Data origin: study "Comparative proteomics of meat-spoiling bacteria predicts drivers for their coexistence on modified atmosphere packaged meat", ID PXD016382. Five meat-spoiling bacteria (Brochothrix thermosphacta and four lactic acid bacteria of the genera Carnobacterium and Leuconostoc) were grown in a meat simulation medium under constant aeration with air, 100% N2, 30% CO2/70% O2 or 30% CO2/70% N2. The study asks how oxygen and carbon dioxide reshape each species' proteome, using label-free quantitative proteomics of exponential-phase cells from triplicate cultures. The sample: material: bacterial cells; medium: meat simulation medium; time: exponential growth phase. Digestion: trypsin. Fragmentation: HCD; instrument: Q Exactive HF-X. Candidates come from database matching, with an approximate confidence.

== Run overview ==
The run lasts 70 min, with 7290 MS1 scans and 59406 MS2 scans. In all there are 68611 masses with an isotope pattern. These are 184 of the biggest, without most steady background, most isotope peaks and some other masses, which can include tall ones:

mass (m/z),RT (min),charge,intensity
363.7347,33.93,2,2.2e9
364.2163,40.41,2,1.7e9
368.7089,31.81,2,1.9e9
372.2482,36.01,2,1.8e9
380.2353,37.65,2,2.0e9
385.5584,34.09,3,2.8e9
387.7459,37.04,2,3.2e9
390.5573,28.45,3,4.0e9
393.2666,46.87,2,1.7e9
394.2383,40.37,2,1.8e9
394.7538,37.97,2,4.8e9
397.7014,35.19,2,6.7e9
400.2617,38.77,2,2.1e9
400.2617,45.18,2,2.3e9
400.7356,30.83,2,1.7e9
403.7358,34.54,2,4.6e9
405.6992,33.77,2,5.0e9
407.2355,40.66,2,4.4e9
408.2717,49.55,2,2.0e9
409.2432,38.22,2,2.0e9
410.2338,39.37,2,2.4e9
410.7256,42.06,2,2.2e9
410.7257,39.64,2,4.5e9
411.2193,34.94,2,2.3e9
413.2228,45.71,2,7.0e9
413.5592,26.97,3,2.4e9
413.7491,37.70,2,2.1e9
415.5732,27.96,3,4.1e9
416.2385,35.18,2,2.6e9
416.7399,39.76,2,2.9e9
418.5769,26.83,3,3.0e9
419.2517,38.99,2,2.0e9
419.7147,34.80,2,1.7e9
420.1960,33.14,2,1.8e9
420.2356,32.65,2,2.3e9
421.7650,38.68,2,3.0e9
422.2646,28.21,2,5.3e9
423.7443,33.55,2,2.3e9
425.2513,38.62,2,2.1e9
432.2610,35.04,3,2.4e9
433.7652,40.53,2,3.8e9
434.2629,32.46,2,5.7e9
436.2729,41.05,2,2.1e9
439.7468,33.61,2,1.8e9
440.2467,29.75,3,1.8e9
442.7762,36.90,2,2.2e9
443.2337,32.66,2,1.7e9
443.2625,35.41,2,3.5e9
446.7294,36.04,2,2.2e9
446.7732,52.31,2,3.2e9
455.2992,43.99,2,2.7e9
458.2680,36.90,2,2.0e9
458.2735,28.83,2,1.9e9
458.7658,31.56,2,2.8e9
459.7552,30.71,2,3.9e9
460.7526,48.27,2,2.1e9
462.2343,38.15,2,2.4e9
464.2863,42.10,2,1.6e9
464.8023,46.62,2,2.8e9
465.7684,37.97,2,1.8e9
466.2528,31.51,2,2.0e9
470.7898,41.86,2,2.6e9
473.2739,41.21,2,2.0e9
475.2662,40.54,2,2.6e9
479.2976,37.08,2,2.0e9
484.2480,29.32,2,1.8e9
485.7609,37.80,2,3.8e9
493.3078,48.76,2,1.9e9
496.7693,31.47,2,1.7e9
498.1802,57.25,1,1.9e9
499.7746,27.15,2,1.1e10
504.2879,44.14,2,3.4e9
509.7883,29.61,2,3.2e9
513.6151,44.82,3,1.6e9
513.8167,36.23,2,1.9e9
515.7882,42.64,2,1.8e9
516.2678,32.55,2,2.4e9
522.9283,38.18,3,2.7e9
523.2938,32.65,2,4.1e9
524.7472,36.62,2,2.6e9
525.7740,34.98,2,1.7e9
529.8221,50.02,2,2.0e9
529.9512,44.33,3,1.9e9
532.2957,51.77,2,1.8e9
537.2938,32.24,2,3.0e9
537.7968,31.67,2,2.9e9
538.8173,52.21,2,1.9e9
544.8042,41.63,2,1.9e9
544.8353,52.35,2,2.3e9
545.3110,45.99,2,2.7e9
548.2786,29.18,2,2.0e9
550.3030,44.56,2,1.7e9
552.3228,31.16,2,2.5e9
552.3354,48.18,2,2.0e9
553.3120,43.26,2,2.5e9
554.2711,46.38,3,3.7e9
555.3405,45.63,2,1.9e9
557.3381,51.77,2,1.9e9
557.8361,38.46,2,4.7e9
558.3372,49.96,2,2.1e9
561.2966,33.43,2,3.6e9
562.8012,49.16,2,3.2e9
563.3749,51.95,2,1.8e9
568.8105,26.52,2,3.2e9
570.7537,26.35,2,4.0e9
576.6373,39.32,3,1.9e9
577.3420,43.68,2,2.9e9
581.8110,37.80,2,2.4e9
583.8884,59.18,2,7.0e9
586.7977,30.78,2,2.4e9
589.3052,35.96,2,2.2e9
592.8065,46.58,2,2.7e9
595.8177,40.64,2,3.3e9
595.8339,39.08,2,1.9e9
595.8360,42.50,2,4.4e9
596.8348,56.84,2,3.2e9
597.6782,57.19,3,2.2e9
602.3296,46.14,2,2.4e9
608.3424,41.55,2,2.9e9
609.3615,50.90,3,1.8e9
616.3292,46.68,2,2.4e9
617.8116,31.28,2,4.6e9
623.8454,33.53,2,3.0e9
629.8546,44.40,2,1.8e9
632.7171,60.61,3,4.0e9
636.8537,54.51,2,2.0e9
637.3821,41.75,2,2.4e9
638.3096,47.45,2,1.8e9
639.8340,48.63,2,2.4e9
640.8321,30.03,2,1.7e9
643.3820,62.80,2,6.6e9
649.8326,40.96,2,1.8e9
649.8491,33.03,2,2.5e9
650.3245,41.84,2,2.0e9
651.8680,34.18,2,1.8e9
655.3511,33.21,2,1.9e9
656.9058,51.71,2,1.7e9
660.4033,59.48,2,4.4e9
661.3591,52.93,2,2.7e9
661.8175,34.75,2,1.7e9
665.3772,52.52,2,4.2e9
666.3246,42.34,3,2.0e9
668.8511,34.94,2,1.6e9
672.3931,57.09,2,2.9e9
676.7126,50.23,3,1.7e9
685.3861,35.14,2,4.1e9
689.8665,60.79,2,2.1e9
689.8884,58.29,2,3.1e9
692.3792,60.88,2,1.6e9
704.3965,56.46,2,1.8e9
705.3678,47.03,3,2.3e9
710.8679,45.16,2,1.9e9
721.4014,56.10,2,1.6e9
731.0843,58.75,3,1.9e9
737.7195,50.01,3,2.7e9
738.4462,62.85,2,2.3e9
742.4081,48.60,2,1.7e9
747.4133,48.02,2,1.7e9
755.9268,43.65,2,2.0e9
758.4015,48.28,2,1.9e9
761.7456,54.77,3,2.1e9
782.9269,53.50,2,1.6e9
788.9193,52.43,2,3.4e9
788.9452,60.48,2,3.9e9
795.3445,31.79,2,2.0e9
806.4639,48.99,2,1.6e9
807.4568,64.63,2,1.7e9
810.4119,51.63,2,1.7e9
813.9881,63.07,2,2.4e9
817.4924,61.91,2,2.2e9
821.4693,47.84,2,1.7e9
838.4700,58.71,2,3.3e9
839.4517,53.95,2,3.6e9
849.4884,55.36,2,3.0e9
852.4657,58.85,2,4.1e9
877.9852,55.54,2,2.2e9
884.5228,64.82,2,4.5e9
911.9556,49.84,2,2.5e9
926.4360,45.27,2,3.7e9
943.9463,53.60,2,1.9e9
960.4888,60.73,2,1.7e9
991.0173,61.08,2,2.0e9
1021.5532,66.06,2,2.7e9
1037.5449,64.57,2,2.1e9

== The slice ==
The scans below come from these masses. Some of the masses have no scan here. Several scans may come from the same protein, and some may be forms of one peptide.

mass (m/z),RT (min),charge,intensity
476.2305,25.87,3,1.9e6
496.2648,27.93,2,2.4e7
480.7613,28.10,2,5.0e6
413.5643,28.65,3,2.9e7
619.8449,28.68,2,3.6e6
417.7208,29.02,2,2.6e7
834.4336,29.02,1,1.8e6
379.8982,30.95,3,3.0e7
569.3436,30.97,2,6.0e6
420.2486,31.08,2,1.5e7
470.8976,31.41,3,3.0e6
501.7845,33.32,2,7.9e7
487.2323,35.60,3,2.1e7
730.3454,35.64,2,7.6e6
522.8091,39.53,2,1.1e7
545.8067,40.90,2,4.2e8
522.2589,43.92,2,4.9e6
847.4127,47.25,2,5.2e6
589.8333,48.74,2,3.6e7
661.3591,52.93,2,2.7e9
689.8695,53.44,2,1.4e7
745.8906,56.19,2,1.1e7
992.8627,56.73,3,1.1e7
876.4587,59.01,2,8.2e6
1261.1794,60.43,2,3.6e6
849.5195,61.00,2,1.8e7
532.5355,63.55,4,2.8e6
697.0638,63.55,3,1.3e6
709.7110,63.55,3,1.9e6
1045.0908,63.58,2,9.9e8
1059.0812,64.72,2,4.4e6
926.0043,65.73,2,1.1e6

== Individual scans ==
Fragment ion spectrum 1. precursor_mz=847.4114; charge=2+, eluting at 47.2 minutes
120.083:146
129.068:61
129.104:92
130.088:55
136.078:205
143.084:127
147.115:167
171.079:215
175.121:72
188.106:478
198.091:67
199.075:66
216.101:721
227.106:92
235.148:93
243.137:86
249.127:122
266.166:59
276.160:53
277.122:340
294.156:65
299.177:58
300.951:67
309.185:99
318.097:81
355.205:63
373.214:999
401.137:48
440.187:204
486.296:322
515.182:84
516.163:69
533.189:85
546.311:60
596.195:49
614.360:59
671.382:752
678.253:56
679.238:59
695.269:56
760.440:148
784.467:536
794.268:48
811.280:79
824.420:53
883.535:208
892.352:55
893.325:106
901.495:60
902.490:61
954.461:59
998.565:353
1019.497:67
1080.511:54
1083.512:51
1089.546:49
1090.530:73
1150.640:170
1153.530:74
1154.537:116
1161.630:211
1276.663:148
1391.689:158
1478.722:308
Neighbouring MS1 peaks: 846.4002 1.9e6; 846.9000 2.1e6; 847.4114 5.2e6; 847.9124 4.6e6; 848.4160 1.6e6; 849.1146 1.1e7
Assignment: NTSDDYDVIGQLPEK [very high, 99%]
Protein: RNA polymerase sigma-54 factor (rpoN, A0A1D2LU76)
Fragment matches: y1 at 147.115; y2 at 276.160; y3 at 373.214; y4 at 486.296; y5 at 614.360; y6 at 671.382; y7 at 784.467; y8 at 883.535; y9 at 998.565; y10 at 1161.630; y11 at 1276.663; y12 at 1391.689; y13 at 1478.722; b2 at 216.101; b5 at 533.189; b7 at 811.280; y1-H2O at 129.104; y1-NH3 at 130.088; y3-H2O at 355.205; b2-H2O at 198.091; b2-NH3 at 199.075; b4-NH3 at 401.137; b5-H2O at 515.182; b5-NH3 at 516.163; b6-H2O at 678.253; b8-H2O at 892.352; b8-NH3 at 893.325; a2 at 188.106; internal PE at 227.106; internal IGQ at 299.177; internal SDD at 318.097; Y immonium at 136.078

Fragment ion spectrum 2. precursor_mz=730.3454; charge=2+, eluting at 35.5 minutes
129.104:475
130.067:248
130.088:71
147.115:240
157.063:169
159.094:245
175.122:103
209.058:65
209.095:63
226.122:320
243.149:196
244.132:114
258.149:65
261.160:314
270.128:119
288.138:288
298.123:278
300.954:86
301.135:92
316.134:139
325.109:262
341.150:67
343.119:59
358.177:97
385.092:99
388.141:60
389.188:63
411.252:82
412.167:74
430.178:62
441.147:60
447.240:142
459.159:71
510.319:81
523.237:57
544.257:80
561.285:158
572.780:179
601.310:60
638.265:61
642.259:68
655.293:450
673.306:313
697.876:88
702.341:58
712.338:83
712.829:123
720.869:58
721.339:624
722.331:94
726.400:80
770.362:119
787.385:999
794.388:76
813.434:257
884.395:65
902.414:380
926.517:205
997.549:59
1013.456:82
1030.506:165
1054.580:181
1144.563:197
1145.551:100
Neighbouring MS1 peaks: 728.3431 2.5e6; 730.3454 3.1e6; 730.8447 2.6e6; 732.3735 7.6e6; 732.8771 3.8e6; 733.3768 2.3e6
Assignment: EWNKDPENWNK [very high, 99%]
Protein: Orotate phosphoribosyltransferase (pyrE, A0A1D2LXV8)
Fragment matches: y1 at 147.115; y2 at 261.160; y3 at 447.240; y4 at 561.285; y6 at 787.385; y7 at 902.414; y8 at 1030.506; y9 at 1144.563; y9++ at 572.780; b2 at 316.134; b3 at 430.178; b5 at 673.306; b6 at 770.362; b8 at 1013.456; y1-H2O at 129.104; y1-NH3 at 130.088; y2-H2O at 243.149; y2-NH3 at 244.132; y4-NH3 at 544.257; y7-H2O at 884.395; b2-H2O at 298.123; b3-H2O at 412.167; b5-H2O at 655.293; a2 at 288.138; precursor-H2O++ at 721.339; internal WN at 301.135; internal PEN at 341.150; internal NKD at 358.177; W immonium at 159.094

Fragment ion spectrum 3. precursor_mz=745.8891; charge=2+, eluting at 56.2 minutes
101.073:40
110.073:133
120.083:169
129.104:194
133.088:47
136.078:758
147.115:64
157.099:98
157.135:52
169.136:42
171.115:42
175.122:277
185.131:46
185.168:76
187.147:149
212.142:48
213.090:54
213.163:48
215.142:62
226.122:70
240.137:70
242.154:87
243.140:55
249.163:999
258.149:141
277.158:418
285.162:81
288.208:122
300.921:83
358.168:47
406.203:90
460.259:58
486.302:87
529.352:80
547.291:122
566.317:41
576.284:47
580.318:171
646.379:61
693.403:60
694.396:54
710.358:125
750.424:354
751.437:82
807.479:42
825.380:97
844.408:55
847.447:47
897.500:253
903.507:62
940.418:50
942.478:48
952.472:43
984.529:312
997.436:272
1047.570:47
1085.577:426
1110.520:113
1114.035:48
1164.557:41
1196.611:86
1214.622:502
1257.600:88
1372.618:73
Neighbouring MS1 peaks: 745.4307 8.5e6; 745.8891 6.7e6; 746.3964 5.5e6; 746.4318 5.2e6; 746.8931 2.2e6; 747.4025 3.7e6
Assignment: YLETSFGIYELR [very high, 99%]
Protein: RNA polymerase sigma-54 factor (rpoN, A0A1D2LU76)
Fragment matches: y1 at 175.122; y2 at 288.208; y4 at 580.318; y5 at 693.403; y6 at 750.424; y7 at 897.500; y8 at 984.529; y9 at 1085.577; y10 at 1214.622; b2 at 277.158; b3 at 406.203; y10-H2O at 1196.611; a2 at 249.163; internal GI at 171.115; F immonium at 120.083; Y immonium at 136.078

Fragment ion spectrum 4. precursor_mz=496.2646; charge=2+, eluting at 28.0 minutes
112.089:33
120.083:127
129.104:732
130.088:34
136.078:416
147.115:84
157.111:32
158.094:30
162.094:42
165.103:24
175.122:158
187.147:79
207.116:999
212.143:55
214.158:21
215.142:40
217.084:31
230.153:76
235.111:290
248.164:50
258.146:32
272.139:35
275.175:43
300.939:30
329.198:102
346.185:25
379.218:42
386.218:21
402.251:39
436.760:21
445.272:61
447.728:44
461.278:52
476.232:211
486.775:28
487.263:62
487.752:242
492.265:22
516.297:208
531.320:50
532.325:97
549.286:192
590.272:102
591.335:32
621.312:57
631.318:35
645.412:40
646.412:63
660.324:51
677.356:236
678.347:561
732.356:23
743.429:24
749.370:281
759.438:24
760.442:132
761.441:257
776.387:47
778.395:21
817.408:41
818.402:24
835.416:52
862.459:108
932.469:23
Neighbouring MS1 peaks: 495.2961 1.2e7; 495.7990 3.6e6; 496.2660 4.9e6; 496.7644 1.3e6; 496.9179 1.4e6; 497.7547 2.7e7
Assignment: RGFN[Deamidated]NINR [very high, 99%]
Protein: Large ribosomal subunit protein uL15 (rplO, A0A1D2LJQ8)
Fragment matches: y1 at 175.122; y3 at 402.251; y4 at 516.297; y5 at 631.318; y6 at 778.395; y7 at 835.416; b4 at 476.232; b5 at 590.272; b7 at 817.408; y1-H2O at 157.111; y1-NH3 at 158.094; y2-NH3 at 272.139; precursor-H2O++ at 487.263; precursor-NH3++ at 487.752; R-NH3 immonium at 112.089; F immonium at 120.083

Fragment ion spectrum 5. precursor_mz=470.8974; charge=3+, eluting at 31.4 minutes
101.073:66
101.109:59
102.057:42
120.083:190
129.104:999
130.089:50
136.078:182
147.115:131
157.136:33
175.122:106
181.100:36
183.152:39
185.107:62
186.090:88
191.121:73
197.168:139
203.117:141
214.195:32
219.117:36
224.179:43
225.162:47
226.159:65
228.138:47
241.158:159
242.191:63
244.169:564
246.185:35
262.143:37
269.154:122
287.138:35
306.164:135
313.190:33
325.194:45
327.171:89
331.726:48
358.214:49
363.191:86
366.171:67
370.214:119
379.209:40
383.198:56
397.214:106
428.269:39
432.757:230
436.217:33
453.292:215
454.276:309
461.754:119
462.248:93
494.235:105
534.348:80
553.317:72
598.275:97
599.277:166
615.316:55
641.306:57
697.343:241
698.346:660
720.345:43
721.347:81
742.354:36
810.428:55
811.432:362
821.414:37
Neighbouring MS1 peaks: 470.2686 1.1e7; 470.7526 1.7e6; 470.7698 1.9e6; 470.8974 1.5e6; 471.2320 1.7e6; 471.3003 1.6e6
Assignment: KPGEEQTFMTDK [high, 90%]
Protein: Uncharacterized protein (CNY62_00695, A0A1D2LUL0)
Fragment matches: y1 at 147.115; y2 at 262.143; y3 at 363.191; y4 at 494.235; y5 at 641.306; y6 at 742.354; b2 at 226.159; y1-H2O at 129.104; y1-NH3 at 130.089; a1 at 101.109; Q immonium at 101.073; E immonium at 102.057; F immonium at 120.083

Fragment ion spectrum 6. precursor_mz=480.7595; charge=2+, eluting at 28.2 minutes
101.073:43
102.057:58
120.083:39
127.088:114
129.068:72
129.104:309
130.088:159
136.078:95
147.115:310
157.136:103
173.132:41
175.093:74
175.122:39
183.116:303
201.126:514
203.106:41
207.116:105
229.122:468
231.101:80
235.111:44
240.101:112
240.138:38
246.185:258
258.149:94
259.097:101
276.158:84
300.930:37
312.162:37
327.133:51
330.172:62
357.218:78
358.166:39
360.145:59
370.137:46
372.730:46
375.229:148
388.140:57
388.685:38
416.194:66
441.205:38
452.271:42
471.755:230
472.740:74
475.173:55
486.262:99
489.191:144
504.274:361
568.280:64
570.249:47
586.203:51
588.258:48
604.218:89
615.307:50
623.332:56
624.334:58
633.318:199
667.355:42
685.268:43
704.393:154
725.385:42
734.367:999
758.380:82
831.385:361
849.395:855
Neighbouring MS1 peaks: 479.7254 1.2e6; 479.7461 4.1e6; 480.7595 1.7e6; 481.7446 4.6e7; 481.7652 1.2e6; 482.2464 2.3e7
Assignment: QQSIEVEK [very high, 99%]
Protein: Pur operon repressor (purR, A0A1D2KF66)
Fragment matches: y1 at 147.115; y2 at 276.158; y3 at 375.229; y4 at 504.274; y6 at 704.393; y1-H2O at 129.104; y1-NH3 at 130.088; y2-H2O at 258.149; y3-H2O at 357.218; y4-H2O at 486.262; b2-NH3 at 240.101; b3-NH3 at 327.133; b5-H2O at 568.280; b6-H2O at 667.355; a1 at 101.073; precursor-H2O++ at 471.755; internal EVE at 358.166; E immonium at 102.057
Probably mixed in: LDTEEEVK (2+, m/z 481.74): b2 at 229.122; y2 at 246.185; b3 at 330.172; b5 at 588.258; y5 at 633.318; y6 at 734.367; y7 at 849.395

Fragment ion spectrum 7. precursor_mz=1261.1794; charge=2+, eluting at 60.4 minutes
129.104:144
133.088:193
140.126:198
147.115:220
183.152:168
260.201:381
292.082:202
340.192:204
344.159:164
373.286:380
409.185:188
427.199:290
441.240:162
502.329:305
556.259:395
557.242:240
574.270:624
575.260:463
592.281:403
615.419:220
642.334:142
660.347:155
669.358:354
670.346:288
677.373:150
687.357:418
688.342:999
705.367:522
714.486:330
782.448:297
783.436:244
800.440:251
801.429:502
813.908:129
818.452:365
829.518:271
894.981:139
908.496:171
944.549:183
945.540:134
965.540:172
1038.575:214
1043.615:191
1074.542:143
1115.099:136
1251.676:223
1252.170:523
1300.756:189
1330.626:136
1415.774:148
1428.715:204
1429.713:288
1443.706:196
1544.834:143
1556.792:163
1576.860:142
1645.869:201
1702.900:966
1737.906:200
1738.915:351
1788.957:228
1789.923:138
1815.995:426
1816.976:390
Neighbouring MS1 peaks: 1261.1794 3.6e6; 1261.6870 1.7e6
Assignment: no reliable match

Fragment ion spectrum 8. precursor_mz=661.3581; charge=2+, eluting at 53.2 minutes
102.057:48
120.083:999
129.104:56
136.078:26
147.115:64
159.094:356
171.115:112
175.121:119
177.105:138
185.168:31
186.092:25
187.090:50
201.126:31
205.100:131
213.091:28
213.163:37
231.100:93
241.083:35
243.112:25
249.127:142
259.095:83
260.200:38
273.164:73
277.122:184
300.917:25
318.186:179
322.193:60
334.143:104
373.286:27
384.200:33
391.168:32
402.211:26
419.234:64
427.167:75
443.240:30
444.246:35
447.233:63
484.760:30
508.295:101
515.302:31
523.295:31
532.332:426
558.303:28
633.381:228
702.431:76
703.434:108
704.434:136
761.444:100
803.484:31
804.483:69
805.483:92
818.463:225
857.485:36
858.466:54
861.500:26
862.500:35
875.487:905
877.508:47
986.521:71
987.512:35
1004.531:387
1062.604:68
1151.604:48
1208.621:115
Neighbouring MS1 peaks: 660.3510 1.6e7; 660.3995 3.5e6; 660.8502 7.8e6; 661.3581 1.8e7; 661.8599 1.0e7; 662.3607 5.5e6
Assignment: LGFEGGQTPLFR [very high, 99%]
Protein: Large ribosomal subunit protein uL15 (rplO, A0A1D2LJQ8)
Fragment matches: y1 at 175.121; y2 at 322.193; y4 at 532.332; y5 at 633.381; y6 at 761.444; y7 at 818.463; y8 at 875.487; y9 at 1004.531; y10 at 1151.604; y11 at 1208.621; b2 at 171.115; b3 at 318.186; b4 at 447.233; y4-NH3 at 515.302; y8-NH3 at 858.466; y9-H2O at 986.521; y9-NH3 at 987.512; a4 at 419.234; internal GF-CO at 177.105; internal GQ at 186.092; internal GF at 205.100; internal GGQ at 243.112; internal FE-CO at 249.127; internal FE at 277.122; internal GFE at 334.143; internal GFEG at 391.168; E immonium at 102.057; F immonium at 120.083

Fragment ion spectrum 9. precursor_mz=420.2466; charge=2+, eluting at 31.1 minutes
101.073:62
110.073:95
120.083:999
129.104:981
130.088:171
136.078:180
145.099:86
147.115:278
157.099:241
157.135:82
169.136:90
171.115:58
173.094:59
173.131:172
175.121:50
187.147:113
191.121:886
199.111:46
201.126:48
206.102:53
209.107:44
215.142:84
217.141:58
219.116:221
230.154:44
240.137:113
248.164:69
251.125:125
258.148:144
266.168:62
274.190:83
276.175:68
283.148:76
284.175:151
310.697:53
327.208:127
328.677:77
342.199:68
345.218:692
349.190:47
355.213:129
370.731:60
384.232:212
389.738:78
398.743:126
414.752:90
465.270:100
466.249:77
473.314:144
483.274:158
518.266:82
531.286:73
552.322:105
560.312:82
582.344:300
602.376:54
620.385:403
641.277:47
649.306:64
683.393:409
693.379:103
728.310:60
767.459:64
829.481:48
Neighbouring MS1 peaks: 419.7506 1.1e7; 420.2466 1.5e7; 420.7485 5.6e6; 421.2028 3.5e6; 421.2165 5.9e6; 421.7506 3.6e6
Assignment: [Carbamyl]-LTVQAHK [high, 85%]
Protein: Large ribosomal subunit protein uL15 (rplO, A0A1D2LJQ8)
Fragment matches: y1 at 147.115; y2 at 284.175; y3 at 355.213; y4 at 483.274; y5 at 582.344; y6 at 683.393; y6++ at 342.199; b1 at 157.099; b2 at 258.148; b6 at 693.379; y1-NH3 at 130.088; y4-NH3 at 466.249; b2-H2O at 240.137; a1 at 129.104; a2 at 230.154; Q immonium at 101.073; H immonium at 110.073

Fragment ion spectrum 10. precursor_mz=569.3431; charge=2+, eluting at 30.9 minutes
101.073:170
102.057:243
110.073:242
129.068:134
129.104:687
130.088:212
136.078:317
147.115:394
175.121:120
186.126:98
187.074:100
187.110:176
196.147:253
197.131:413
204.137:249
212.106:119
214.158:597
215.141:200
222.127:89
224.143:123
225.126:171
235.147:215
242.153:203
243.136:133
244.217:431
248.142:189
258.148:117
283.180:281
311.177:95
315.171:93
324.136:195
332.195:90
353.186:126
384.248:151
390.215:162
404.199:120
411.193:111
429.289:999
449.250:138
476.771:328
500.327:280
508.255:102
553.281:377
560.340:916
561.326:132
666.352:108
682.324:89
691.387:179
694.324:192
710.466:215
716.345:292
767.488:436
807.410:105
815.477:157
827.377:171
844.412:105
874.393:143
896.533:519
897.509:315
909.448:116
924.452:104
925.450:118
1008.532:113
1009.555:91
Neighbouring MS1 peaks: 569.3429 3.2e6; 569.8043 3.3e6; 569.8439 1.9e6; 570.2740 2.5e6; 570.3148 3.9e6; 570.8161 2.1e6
Assignment: QIEGPLAPGKK [very high, 98%]
Protein: Orotate phosphoribosyltransferase (pyrE, A0A1D2LXV8)
Fragment matches: y1 at 147.115; y4 at 429.289; y5 at 500.327; y7 at 710.466; y8 at 767.488; y8++ at 384.248; y9 at 896.533; b2 at 242.153; y1-H2O at 129.104; y1-NH3 at 130.088; b2-H2O at 224.143; b2-NH3 at 225.126; b3-H2O at 353.186; b4-NH3 at 411.193; b7-H2O at 691.387; a1 at 101.073; a2 at 214.158; precursor-H2O++ at 560.340; internal PGK at 283.180; E immonium at 102.057
Probably mixed in: DAHEQLLQGK (2+, m/z 569.80): b2 at 187.074; y2 at 204.137; b3 at 324.136; y3 at 332.195; b6 at 694.324; b7 at 807.410; y7 at 815.477

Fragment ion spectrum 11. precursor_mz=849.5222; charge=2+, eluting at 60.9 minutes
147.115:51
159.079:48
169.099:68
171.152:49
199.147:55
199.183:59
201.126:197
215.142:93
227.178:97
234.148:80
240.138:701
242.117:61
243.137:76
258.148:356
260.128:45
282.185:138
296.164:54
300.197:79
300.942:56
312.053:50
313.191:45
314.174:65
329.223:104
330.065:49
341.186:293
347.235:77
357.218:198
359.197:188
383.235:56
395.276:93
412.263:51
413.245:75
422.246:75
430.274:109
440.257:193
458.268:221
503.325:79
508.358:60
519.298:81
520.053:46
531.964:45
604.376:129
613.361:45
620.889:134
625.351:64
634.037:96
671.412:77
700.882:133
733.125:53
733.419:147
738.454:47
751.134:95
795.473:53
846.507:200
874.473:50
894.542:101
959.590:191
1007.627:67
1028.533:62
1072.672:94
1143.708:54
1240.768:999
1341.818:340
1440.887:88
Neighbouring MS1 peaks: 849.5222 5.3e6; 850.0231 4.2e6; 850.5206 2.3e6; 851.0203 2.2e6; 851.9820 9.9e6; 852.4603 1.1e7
Assignment: GTVVTPALLIETGVISK [very high, 99%]
Protein: Large ribosomal subunit protein uL15 (rplO, A0A1D2LJQ8)
Fragment matches: y1 at 147.115; y2 at 234.148; y3 at 347.235; y5 at 503.325; y6 at 604.376; y7 at 733.419; y8 at 846.507; y9 at 959.590; y10 at 1072.672; y11 at 1143.708; y12 at 1240.768; y12++ at 620.889; y13 at 1341.818; y13++ at 671.412; y14 at 1440.887; b2 at 159.079; b3 at 258.148; b4 at 357.218; b5 at 458.268; y3-H2O at 329.223; b3-H2O at 240.138; b5-H2O at 440.257; a5 at 430.274; internal PA at 169.099; internal VV-CO at 171.152; internal VV at 199.147; internal LL-CO at 199.183; internal TV at 201.126; internal IE-CO at 215.142; internal LL at 227.178; internal IE at 243.137; internal PAL at 282.185; internal TVV at 300.197; internal TPAL at 383.235; internal PALLI at 508.358

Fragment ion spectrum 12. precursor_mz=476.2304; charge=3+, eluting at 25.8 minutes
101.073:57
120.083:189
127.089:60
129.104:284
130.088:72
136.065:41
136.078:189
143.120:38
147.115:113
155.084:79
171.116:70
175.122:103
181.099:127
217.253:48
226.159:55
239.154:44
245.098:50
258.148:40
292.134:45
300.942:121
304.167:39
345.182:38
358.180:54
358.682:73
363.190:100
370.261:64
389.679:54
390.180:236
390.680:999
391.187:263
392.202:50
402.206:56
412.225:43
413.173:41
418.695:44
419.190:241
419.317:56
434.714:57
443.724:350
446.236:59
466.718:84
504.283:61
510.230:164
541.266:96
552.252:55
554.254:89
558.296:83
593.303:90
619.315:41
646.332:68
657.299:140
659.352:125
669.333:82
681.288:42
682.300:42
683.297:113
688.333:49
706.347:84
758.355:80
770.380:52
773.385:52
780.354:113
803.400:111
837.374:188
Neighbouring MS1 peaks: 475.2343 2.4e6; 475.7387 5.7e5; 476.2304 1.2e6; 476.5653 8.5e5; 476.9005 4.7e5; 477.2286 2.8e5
Relative to scan 5, the neutral mass is about 16.00 Da heavier. The peaks in common include scan 5's b2, y1 and y3. Moved by the same mass: that scan's y4 to 510.230, y5 to 657.299, y6 to 758.355.
Assignment: KPGEEQTFM[Oxidation]TDK [very high, 99%]
Protein: Uncharacterized protein (CNY62_00695, A0A1D2LUL0)
Fragment matches: y1 at 147.115; y3 at 363.190; y4 at 510.230; y5 at 657.299; y6 at 758.355; b2 at 226.159; b4 at 412.225; b5 at 541.266; b6 at 669.333; b7 at 770.380; y1-H2O at 129.104; y1-NH3 at 130.088; y3-H2O at 345.182; y5-CH4SO at 593.303; Q immonium at 101.073; F immonium at 120.083
Probably mixed in: M[Oxidation]PSDISER (2+, m/z 475.72): y1 at 175.122; b2 at 245.098; y2 at 304.167; y4 at 504.283; y5 at 619.315; y6 at 706.347; y7 at 803.400

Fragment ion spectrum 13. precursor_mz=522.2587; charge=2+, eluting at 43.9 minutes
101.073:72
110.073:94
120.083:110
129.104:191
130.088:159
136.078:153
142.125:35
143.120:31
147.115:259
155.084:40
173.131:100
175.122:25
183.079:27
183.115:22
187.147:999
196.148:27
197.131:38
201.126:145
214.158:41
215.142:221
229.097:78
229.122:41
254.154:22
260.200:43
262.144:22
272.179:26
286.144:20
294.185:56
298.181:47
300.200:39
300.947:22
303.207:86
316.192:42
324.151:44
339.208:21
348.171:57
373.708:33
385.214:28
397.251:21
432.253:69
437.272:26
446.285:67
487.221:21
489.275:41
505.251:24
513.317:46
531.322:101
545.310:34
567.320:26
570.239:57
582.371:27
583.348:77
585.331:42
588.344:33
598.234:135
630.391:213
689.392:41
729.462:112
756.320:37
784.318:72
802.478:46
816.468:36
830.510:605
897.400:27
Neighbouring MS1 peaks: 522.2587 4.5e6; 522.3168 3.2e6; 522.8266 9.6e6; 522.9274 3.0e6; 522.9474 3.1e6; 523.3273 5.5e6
Assignment: [Gln->pyro-Glu]-QADYHWIK [very high, 99%]
Protein: RNA polymerase sigma-54 factor (rpoN, A0A1D2LU76)
Fragment matches: y1 at 147.115; y2 at 260.200; y3 at 446.285; y4 at 583.348; y5++ at 373.708; b2 at 183.079; b5 at 598.234; b6 at 784.318; b7 at 897.400; y1-H2O at 129.104; y1-NH3 at 130.088; a2 at 155.084; a5 at 570.239; a6 at 756.320; Q immonium at 101.073; H immonium at 110.073; Y immonium at 136.078
Probably mixed in: TITVVVEGVK (2+, m/z 522.83): b2 at 215.142; y3 at 303.207; b3 at 316.192; y4 at 432.253; y5 at 531.322; y6 at 630.391; y7 at 729.462; y8 at 830.510

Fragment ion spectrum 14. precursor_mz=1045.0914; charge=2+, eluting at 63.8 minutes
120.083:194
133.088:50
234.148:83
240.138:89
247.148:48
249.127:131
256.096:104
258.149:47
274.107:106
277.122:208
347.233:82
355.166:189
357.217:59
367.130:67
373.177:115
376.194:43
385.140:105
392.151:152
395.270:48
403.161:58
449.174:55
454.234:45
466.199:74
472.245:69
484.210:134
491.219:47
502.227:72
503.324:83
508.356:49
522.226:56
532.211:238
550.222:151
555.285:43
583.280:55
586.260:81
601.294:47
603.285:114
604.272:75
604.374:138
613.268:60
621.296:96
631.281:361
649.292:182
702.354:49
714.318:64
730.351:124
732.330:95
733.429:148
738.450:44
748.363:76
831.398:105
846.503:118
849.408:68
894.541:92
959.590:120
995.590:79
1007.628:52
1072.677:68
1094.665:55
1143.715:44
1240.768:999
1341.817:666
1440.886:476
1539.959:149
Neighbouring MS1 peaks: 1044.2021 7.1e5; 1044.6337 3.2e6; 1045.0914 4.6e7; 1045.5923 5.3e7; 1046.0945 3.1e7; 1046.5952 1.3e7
Relative to scan 11, this peptide measures about 391.14 Da heavier. Recurring here: scan 11's y6, y8, y9, y10, y11, y12, y13 and y14. Shifted by that mass: scan 11's b2 to 550.222 (b5 here), b3 to 649.292 (b6 here), b4 to 748.363 (b7 here), b5 to 849.408 (b8 here).
Assignment: FEDGTVVTPALLIETGVISK [very high, 99%]
Protein: Large ribosomal subunit protein uL15 (rplO, A0A1D2LJQ8)
Fragment matches: y2 at 234.148; y3 at 347.233; y5 at 503.324; y6 at 604.374; y8 at 846.503; y9 at 959.590; y10 at 1072.677; y11 at 1143.715; y12 at 1240.768; y13 at 1341.817; y14 at 1440.886; y15 at 1539.959; b2 at 277.122; b3 at 392.151; b4 at 449.174; b5 at 550.222; b6 at 649.292; b7 at 748.363; b8 at 849.408; b5-H2O at 532.211; b6-H2O at 631.281; b7-H2O at 730.351; b8-H2O at 831.398; a2 at 249.127; a5 at 522.226; a6 at 621.296; internal GTV-H2O at 240.138; internal DGT-H2O at 256.096; internal GTV at 258.149; internal DGT at 274.107; internal GTVV at 357.217; internal DGTV at 373.177; internal PALL at 395.270; internal PALLI at 508.356; F immonium at 120.083

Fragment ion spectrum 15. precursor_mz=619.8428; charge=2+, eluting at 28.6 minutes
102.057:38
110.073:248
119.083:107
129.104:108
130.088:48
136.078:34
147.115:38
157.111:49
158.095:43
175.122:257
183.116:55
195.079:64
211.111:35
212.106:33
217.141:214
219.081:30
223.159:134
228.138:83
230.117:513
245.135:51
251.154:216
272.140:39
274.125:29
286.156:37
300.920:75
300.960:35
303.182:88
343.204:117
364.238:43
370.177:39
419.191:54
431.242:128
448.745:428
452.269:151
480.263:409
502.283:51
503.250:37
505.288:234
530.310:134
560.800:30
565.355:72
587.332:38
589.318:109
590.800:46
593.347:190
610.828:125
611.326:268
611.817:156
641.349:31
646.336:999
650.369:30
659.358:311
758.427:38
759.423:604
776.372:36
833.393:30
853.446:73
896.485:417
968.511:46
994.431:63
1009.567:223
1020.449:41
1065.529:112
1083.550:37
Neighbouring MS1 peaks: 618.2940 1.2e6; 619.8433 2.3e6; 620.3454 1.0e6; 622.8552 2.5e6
Assignment: TQLHIGSAQQR [very high, 99%]
Protein: RNA polymerase sigma-54 factor (rpoN, A0A1D2LU76)
Fragment matches: y1 at 175.122; y2 at 303.182; y3 at 431.242; y4 at 502.283; y5 at 589.318; y6 at 646.336; y7 at 759.423; y8 at 896.485; y8++ at 448.745; y9 at 1009.567; y9++ at 505.288; b2 at 230.117; b3 at 343.204; b4 at 480.263; b5 at 593.347; b6 at 650.369; y1-H2O at 157.111; y1-NH3 at 158.095; y2-NH3 at 286.156; y10-NH3++ at 560.800; b2-H2O at 212.106; a4 at 452.269; a5 at 565.355; precursor-NH3++ at 611.326; internal LH-CO at 223.159; internal LH at 251.154; internal LHI at 364.238; H immonium at 110.073

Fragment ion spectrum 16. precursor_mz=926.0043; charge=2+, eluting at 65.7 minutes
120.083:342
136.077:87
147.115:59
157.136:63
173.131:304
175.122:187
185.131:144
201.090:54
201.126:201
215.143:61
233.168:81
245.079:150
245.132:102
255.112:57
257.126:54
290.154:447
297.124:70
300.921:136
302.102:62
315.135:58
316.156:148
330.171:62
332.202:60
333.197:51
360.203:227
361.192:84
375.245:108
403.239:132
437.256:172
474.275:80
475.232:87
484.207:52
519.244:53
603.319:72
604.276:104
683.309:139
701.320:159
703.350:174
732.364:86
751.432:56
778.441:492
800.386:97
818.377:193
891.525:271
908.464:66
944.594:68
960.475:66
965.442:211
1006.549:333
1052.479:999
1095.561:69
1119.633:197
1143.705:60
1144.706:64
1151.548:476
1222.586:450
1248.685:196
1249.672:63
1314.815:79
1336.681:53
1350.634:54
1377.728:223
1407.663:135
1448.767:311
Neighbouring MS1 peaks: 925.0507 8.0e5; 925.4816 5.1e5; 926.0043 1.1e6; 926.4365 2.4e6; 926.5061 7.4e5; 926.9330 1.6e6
Assignment: AAFIAEELDLPMIYVR [very high, 99%]
Protein: Orotate phosphoribosyltransferase (pyrE, A0A1D2LXV8)
Fragment matches: y1 at 175.122; y3 at 437.256; y6 at 778.441; y7 at 891.525; y8 at 1006.549; y9 at 1119.633; y10 at 1248.685; y11 at 1377.728; y12 at 1448.767; b3 at 290.154; b4 at 403.239; b5 at 474.275; b6 at 603.319; b7 at 732.364; b9 at 960.475; a4 at 375.245; internal AFI at 332.202; F immonium at 120.083; Y immonium at 136.077

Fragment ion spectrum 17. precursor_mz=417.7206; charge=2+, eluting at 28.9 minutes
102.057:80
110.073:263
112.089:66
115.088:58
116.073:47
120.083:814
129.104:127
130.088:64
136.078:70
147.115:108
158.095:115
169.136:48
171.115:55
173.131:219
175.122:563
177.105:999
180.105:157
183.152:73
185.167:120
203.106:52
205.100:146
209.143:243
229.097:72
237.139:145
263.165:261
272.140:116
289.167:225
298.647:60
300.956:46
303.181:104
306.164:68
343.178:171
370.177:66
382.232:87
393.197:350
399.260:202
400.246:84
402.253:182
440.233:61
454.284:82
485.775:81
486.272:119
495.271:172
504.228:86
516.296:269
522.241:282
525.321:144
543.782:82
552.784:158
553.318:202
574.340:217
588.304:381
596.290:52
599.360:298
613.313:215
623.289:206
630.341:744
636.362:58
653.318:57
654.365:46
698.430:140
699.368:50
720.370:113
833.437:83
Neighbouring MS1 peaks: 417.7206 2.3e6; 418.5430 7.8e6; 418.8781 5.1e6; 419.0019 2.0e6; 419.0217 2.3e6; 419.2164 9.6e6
Compared with scan 4, this peptide measures about 157.09 Da lighter. The peaks in common include scan 4's y1, y3 and y4.
Assignment: GFNNINR [very high, 99%]
Protein: Large ribosomal subunit protein uL15 (rplO, A0A1D2LJQ8)
Fragment matches: y1 at 175.122; y2 at 289.167; y3 at 402.253; y4 at 516.296; y5 at 630.341; b2 at 205.100; y1-NH3 at 158.095; y2-NH3 at 272.140; y5-NH3 at 613.313; a2 at 177.105; R-NH3 immonium at 112.089; F immonium at 120.083

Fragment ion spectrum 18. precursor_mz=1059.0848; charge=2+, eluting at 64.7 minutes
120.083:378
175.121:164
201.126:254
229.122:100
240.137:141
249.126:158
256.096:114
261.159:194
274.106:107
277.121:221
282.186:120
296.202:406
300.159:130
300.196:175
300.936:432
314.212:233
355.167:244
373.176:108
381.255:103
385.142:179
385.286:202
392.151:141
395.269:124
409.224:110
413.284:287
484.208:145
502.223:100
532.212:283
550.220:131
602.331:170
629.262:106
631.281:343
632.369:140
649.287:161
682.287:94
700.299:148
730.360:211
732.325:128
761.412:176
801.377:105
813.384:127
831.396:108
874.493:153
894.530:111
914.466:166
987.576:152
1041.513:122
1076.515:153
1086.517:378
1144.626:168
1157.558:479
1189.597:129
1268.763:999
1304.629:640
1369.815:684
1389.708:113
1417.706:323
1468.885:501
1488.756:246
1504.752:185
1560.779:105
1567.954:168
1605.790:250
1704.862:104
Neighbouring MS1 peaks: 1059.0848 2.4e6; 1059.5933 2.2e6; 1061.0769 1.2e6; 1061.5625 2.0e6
Relative to scan 14, the neutral mass is about 27.99 Da heavier. The peaks in common include that scan's b2, b3, b5 and b6. Shifted by that mass: that scan's y6 to 632.369, y8 to 874.493, y9 to 987.576, y12 to 1268.763, y13 to 1369.815.
Assignment: FEDGTVVTPALLIETGVIS[Formyl]K [low, 60%]; or FEDGTVVTPALLIET[Formyl]GVISK [very low, 25%]
The doubt is over which residue is modified.
Protein: Large ribosomal subunit protein uL15 (rplO, A0A1D2LJQ8)
Fragment matches under the best match: y6 at 632.369; y7 at 761.412; y8 at 874.493; y9 at 987.576; y12 at 1268.763; y13 at 1369.815; y14 at 1468.885; y15 at 1567.954; b2 at 277.121; b3 at 392.151; b5 at 550.220; b6 at 649.287; b5-H2O at 532.212; b6-H2O at 631.281; b7-H2O at 730.360; b8-H2O at 831.396; a2 at 249.126; internal DGT-H2O at 256.096; internal DGT at 274.106; internal PAL at 282.186; internal TVV at 300.196; internal DGTV at 373.176; internal PALL at 395.269; F immonium at 120.083

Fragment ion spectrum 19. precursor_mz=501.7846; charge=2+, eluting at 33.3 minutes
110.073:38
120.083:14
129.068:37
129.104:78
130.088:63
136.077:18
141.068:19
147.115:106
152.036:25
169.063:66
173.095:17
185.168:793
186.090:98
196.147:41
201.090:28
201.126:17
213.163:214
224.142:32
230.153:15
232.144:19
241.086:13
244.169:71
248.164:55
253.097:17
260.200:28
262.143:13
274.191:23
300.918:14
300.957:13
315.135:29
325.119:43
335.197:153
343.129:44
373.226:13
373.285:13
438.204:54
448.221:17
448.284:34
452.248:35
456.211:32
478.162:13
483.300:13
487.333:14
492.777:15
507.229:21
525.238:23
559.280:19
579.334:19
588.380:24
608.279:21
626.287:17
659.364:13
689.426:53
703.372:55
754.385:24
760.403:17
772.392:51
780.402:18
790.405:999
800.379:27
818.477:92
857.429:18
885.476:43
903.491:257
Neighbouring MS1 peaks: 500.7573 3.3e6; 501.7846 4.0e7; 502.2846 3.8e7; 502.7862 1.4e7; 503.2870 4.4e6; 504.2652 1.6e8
Assignment: VLSN[Ammonia-loss]GTLSTK [moderate, 70%]
Protein: Large ribosomal subunit protein uL15 (rplO, A0A1D2LJQ8), if the peptide is right
Fragment matches: y1 at 147.115; y2 at 248.164; y3 at 335.197; y4 at 448.284; y7 at 703.372; y8 at 790.405; y9 at 903.491; y9++ at 452.248; b2 at 213.163; y1-H2O at 129.104; y1-NH3 at 130.088; y2-H2O at 230.153; y8-H2O at 772.392; y9-H2O at 885.476; a2 at 185.168; precursor-H2O++ at 492.777; internal LS at 201.126; internal SN[Ammonia-loss]GT at 343.129

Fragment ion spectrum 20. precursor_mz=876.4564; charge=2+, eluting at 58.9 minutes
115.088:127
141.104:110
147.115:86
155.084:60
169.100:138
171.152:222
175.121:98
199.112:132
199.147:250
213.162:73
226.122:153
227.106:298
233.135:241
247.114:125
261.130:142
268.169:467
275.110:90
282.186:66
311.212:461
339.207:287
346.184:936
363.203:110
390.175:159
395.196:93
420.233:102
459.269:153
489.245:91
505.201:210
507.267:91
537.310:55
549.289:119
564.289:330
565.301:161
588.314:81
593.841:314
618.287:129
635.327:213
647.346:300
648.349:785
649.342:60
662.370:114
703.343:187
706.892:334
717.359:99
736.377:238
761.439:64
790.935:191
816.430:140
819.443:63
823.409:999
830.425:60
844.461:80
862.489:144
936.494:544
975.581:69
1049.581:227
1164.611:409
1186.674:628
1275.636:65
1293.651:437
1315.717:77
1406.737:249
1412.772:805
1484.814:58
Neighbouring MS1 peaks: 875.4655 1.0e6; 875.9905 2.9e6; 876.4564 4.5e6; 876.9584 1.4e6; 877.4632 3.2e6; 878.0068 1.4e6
Assignment: VVM[Oxidation]IEDLISTAGSC[Carbamidomethyl]LK [high, 90%]
Protein: Orotate phosphoribosyltransferase (pyrE, A0A1D2LXV8)
Fragment matches: y1 at 147.115; y3 at 420.233; y4 at 507.267; y5 at 564.289; y6 at 635.327; y7 at 736.377; y8 at 823.409; y9 at 936.494; y10 at 1049.581; y11 at 1164.611; y12 at 1293.651; y13 at 1406.737; b2 at 199.147; b3 at 346.184; b4 at 459.269; b5 at 588.314; b6 at 703.343; b7 at 816.430; y12-H2O at 1275.636; b3-CH4SO at 282.186; a2 at 171.152; precursor-CH4SO++ at 844.461; internal M[Oxidation]I-CO at 233.135; internal VM[Oxidation] at 247.114; internal M[Oxidation]I at 261.130; internal M[Oxidation]IE at 390.175; internal VM[Oxidation]IE at 489.245; internal M[Oxidation]IED at 505.201

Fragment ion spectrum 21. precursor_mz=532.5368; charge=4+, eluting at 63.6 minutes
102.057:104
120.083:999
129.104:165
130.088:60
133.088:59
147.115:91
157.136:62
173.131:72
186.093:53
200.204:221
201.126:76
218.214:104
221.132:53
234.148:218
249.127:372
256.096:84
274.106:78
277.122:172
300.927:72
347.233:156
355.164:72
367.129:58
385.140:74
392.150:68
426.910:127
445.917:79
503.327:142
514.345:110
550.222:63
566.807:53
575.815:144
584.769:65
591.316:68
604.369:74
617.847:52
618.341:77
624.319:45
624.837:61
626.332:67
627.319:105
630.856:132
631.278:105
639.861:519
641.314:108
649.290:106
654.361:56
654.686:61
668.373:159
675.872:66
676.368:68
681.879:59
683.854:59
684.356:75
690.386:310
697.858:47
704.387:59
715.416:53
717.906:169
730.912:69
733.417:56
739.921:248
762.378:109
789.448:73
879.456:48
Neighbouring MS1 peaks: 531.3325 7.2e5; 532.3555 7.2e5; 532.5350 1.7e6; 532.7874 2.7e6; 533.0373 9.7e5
Compared with scan 14, the neutral mass is about 37.95 Da heavier. The peaks in common include scan 14's b2, b3, b5, b6, y2, y3, y5 and y6.
Assignment: FEDGTVVTPALLIETGVISK with a calcium ion in place of two protons (+37.947 Da); the site is not settled [high, 90%]
Protein: Large ribosomal subunit protein uL15 (rplO, A0A1D2LJQ8)
Fragment matches: y1 at 147.115; y2 at 234.148; y3 at 347.233; y5 at 503.327; y6 at 604.369; y12++ at 639.861; y13++ at 690.386; y14++ at 739.921; y15++ at 789.448; b2 at 277.122; b3 at 392.150; b5 at 550.222; b6 at 649.290; y1-H2O at 129.104; y1-NH3 at 130.088; y12-H2O++ at 630.856; y13-NH3++ at 681.879; y14-H2O++ at 730.912; b6-H2O at 631.278; a2 at 249.127; internal TV-CO at 173.131; internal TV at 201.126; internal DGT-H2O at 256.096; internal DGT at 274.106; E immonium at 102.057; F immonium at 120.083

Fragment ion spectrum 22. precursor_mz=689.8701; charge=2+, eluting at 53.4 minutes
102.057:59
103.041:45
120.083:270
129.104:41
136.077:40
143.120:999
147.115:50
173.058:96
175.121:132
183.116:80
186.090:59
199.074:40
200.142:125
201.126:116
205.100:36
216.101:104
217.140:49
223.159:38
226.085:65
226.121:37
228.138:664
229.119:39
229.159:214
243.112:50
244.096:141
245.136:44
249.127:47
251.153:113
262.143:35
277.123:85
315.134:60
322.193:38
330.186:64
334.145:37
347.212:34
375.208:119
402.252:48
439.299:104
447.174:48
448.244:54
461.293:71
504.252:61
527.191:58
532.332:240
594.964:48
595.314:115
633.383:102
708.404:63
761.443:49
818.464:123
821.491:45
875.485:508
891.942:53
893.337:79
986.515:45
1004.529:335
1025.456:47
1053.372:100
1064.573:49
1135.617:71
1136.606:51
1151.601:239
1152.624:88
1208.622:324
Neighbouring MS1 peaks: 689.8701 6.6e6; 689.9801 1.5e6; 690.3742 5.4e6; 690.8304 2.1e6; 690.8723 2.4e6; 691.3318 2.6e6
Relative to scan 8, this peptide measures about 57.02 Da heavier. The peaks in common include that scan's y4, y5, y6, y7, y8, y9, y10 and y11. Moved by the same mass: scan 8's b2 to 228.138, b3 to 375.208, b4 to 504.252.
Assignment: [Carbamidomethyl]-LGFEGGQTPLFR [high, 85%]
Protein: Large ribosomal subunit protein uL15 (rplO, A0A1D2LJQ8)
Fragment matches: y1 at 175.121; y2 at 322.193; y4 at 532.332; y5 at 633.383; y6 at 761.443; y7 at 818.464; y8 at 875.485; y9 at 1004.529; y10 at 1151.601; y11 at 1208.622; b2 at 228.138; b3 at 375.208; b4 at 504.252; y9-H2O at 986.515; a1 at 143.120; a2 at 200.142; a3 at 347.212; internal GQ at 186.090; internal GF at 205.100; internal EGG-H2O at 226.085; internal GGQ at 243.112; internal EGG at 244.096; internal FE-CO at 249.127; internal FE at 277.123; internal GFE at 334.145; E immonium at 102.057; F immonium at 120.083

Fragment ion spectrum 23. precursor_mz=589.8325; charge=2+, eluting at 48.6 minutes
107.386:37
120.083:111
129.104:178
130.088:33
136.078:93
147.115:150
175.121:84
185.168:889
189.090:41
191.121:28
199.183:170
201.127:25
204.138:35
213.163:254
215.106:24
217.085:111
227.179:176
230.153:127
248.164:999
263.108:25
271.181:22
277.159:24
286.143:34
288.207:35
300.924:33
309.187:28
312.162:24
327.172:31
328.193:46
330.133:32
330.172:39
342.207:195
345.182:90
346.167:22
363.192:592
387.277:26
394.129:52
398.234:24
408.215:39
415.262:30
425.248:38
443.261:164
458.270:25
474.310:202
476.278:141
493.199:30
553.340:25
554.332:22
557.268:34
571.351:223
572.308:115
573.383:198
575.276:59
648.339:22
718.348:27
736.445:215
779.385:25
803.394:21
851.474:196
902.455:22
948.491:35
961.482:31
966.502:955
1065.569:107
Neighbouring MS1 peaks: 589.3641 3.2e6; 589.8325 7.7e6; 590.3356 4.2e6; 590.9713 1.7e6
Assignment: LVDDYVSVIR [very high, 99%]
Protein: Pur operon repressor (purR, A0A1D2KF66)
Fragment matches: y1 at 175.121; y2 at 288.207; y3 at 387.277; y4 at 474.310; y5 at 573.383; y6 at 736.445; y7 at 851.474; y8 at 966.502; y9 at 1065.569; b2 at 213.163; b3 at 328.193; y2-NH3 at 271.181; y8-H2O at 948.491; a2 at 185.168; internal VD at 215.106; internal VDD at 330.133; internal DDY at 394.129; internal VDDY at 493.199; Y immonium at 136.078

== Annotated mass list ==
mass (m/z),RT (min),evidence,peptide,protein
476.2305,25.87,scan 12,KPGEEQTFM[Oxidation]TDK,Uncharacterized protein (A0A1D2LUL0)
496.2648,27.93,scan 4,RGFN[Deamidated]NINR,rplO
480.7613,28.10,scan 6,QQSIEVEK,purR
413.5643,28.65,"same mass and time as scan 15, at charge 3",TQLHIGSAQQR,rpoN
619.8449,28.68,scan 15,TQLHIGSAQQR,rpoN
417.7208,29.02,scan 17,GFNNINR,rplO
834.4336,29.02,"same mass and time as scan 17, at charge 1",GFNNINR,rplO
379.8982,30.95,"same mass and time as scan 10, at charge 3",QIEGPLAPGKK,pyrE
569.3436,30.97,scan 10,QIEGPLAPGKK,pyrE
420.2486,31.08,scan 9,[Carbamyl]-LTVQAHK,rplO
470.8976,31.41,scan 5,KPGEEQTFMTDK,Uncharacterized protein (A0A1D2LUL0)
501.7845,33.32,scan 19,VLSN[Ammonia-loss]GTLSTK (uncertain),"rplO, if the peptide is right"
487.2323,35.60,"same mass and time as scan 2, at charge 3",EWNKDPENWNK,pyrE
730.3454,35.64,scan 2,EWNKDPENWNK,pyrE
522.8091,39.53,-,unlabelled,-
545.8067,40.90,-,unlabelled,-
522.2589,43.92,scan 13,[Gln->pyro-Glu]-QADYHWIK,rpoN
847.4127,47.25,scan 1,NTSDDYDVIGQLPEK,rpoN
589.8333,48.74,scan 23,LVDDYVSVIR,purR
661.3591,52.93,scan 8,LGFEGGQTPLFR,rplO
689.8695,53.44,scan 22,[Carbamidomethyl]-LGFEGGQTPLFR,rplO
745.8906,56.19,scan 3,YLETSFGIYELR,rpoN
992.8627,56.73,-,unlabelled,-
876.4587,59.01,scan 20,VVM[Oxidation]IEDLISTAGSC[Carbamidomethyl]LK,pyrE
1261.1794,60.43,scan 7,unlabelled,-
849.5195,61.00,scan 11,GTVVTPALLIETGVISK,rplO
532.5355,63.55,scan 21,"FEDGTVVTPALLIETGVISK, carrying a calcium ion in place of two protons (+37.947 Da) at an undetermined site",rplO
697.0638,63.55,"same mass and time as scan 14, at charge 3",FEDGTVVTPALLIETGVISK,rplO
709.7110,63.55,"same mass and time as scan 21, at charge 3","FEDGTVVTPALLIETGVISK and a calcium ion in place of two protons (+37.947 Da), position not fixed by the fragments",rplO
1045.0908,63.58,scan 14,FEDGTVVTPALLIETGVISK,rplO
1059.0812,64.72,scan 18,FEDGTVVTPALLIETGVIS[Formyl]K (site uncertain),rplO
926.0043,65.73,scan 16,AAFIAEELDLPMIYVR,pyrE

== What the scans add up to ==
- Scans 1, 3, 13 and 15: 4 peptides of RNA polymerase sigma-54 factor (rpoN, A0A1D2LU76). These scans cover residues 74-88, 289-296, 355-366 and 426-436 of its 439 residues.
- Scans 2, 10, 16 and 20: 4 peptides of Orotate phosphoribosyltransferase (pyrE, A0A1D2LXV8). These scans cover residues 81-96, 107-133 and 199-209 of its 209 residues.
- Scans 4, 8, 9, 11, 14, 17, 18, 21 and 22: 6 peptides of Large ribosomal subunit protein uL15 (rplO, A0A1D2LJQ8). These scans cover residues 48-59, 64-71, 85-104 and 121-127 of its 146 residues. Scan 19 may belong here too.
- Scans 6 and 23: 2 peptides of Pur operon repressor (purR, A0A1D2KF66). These scans cover residues 242-251 and 259-266 of its 277 residues.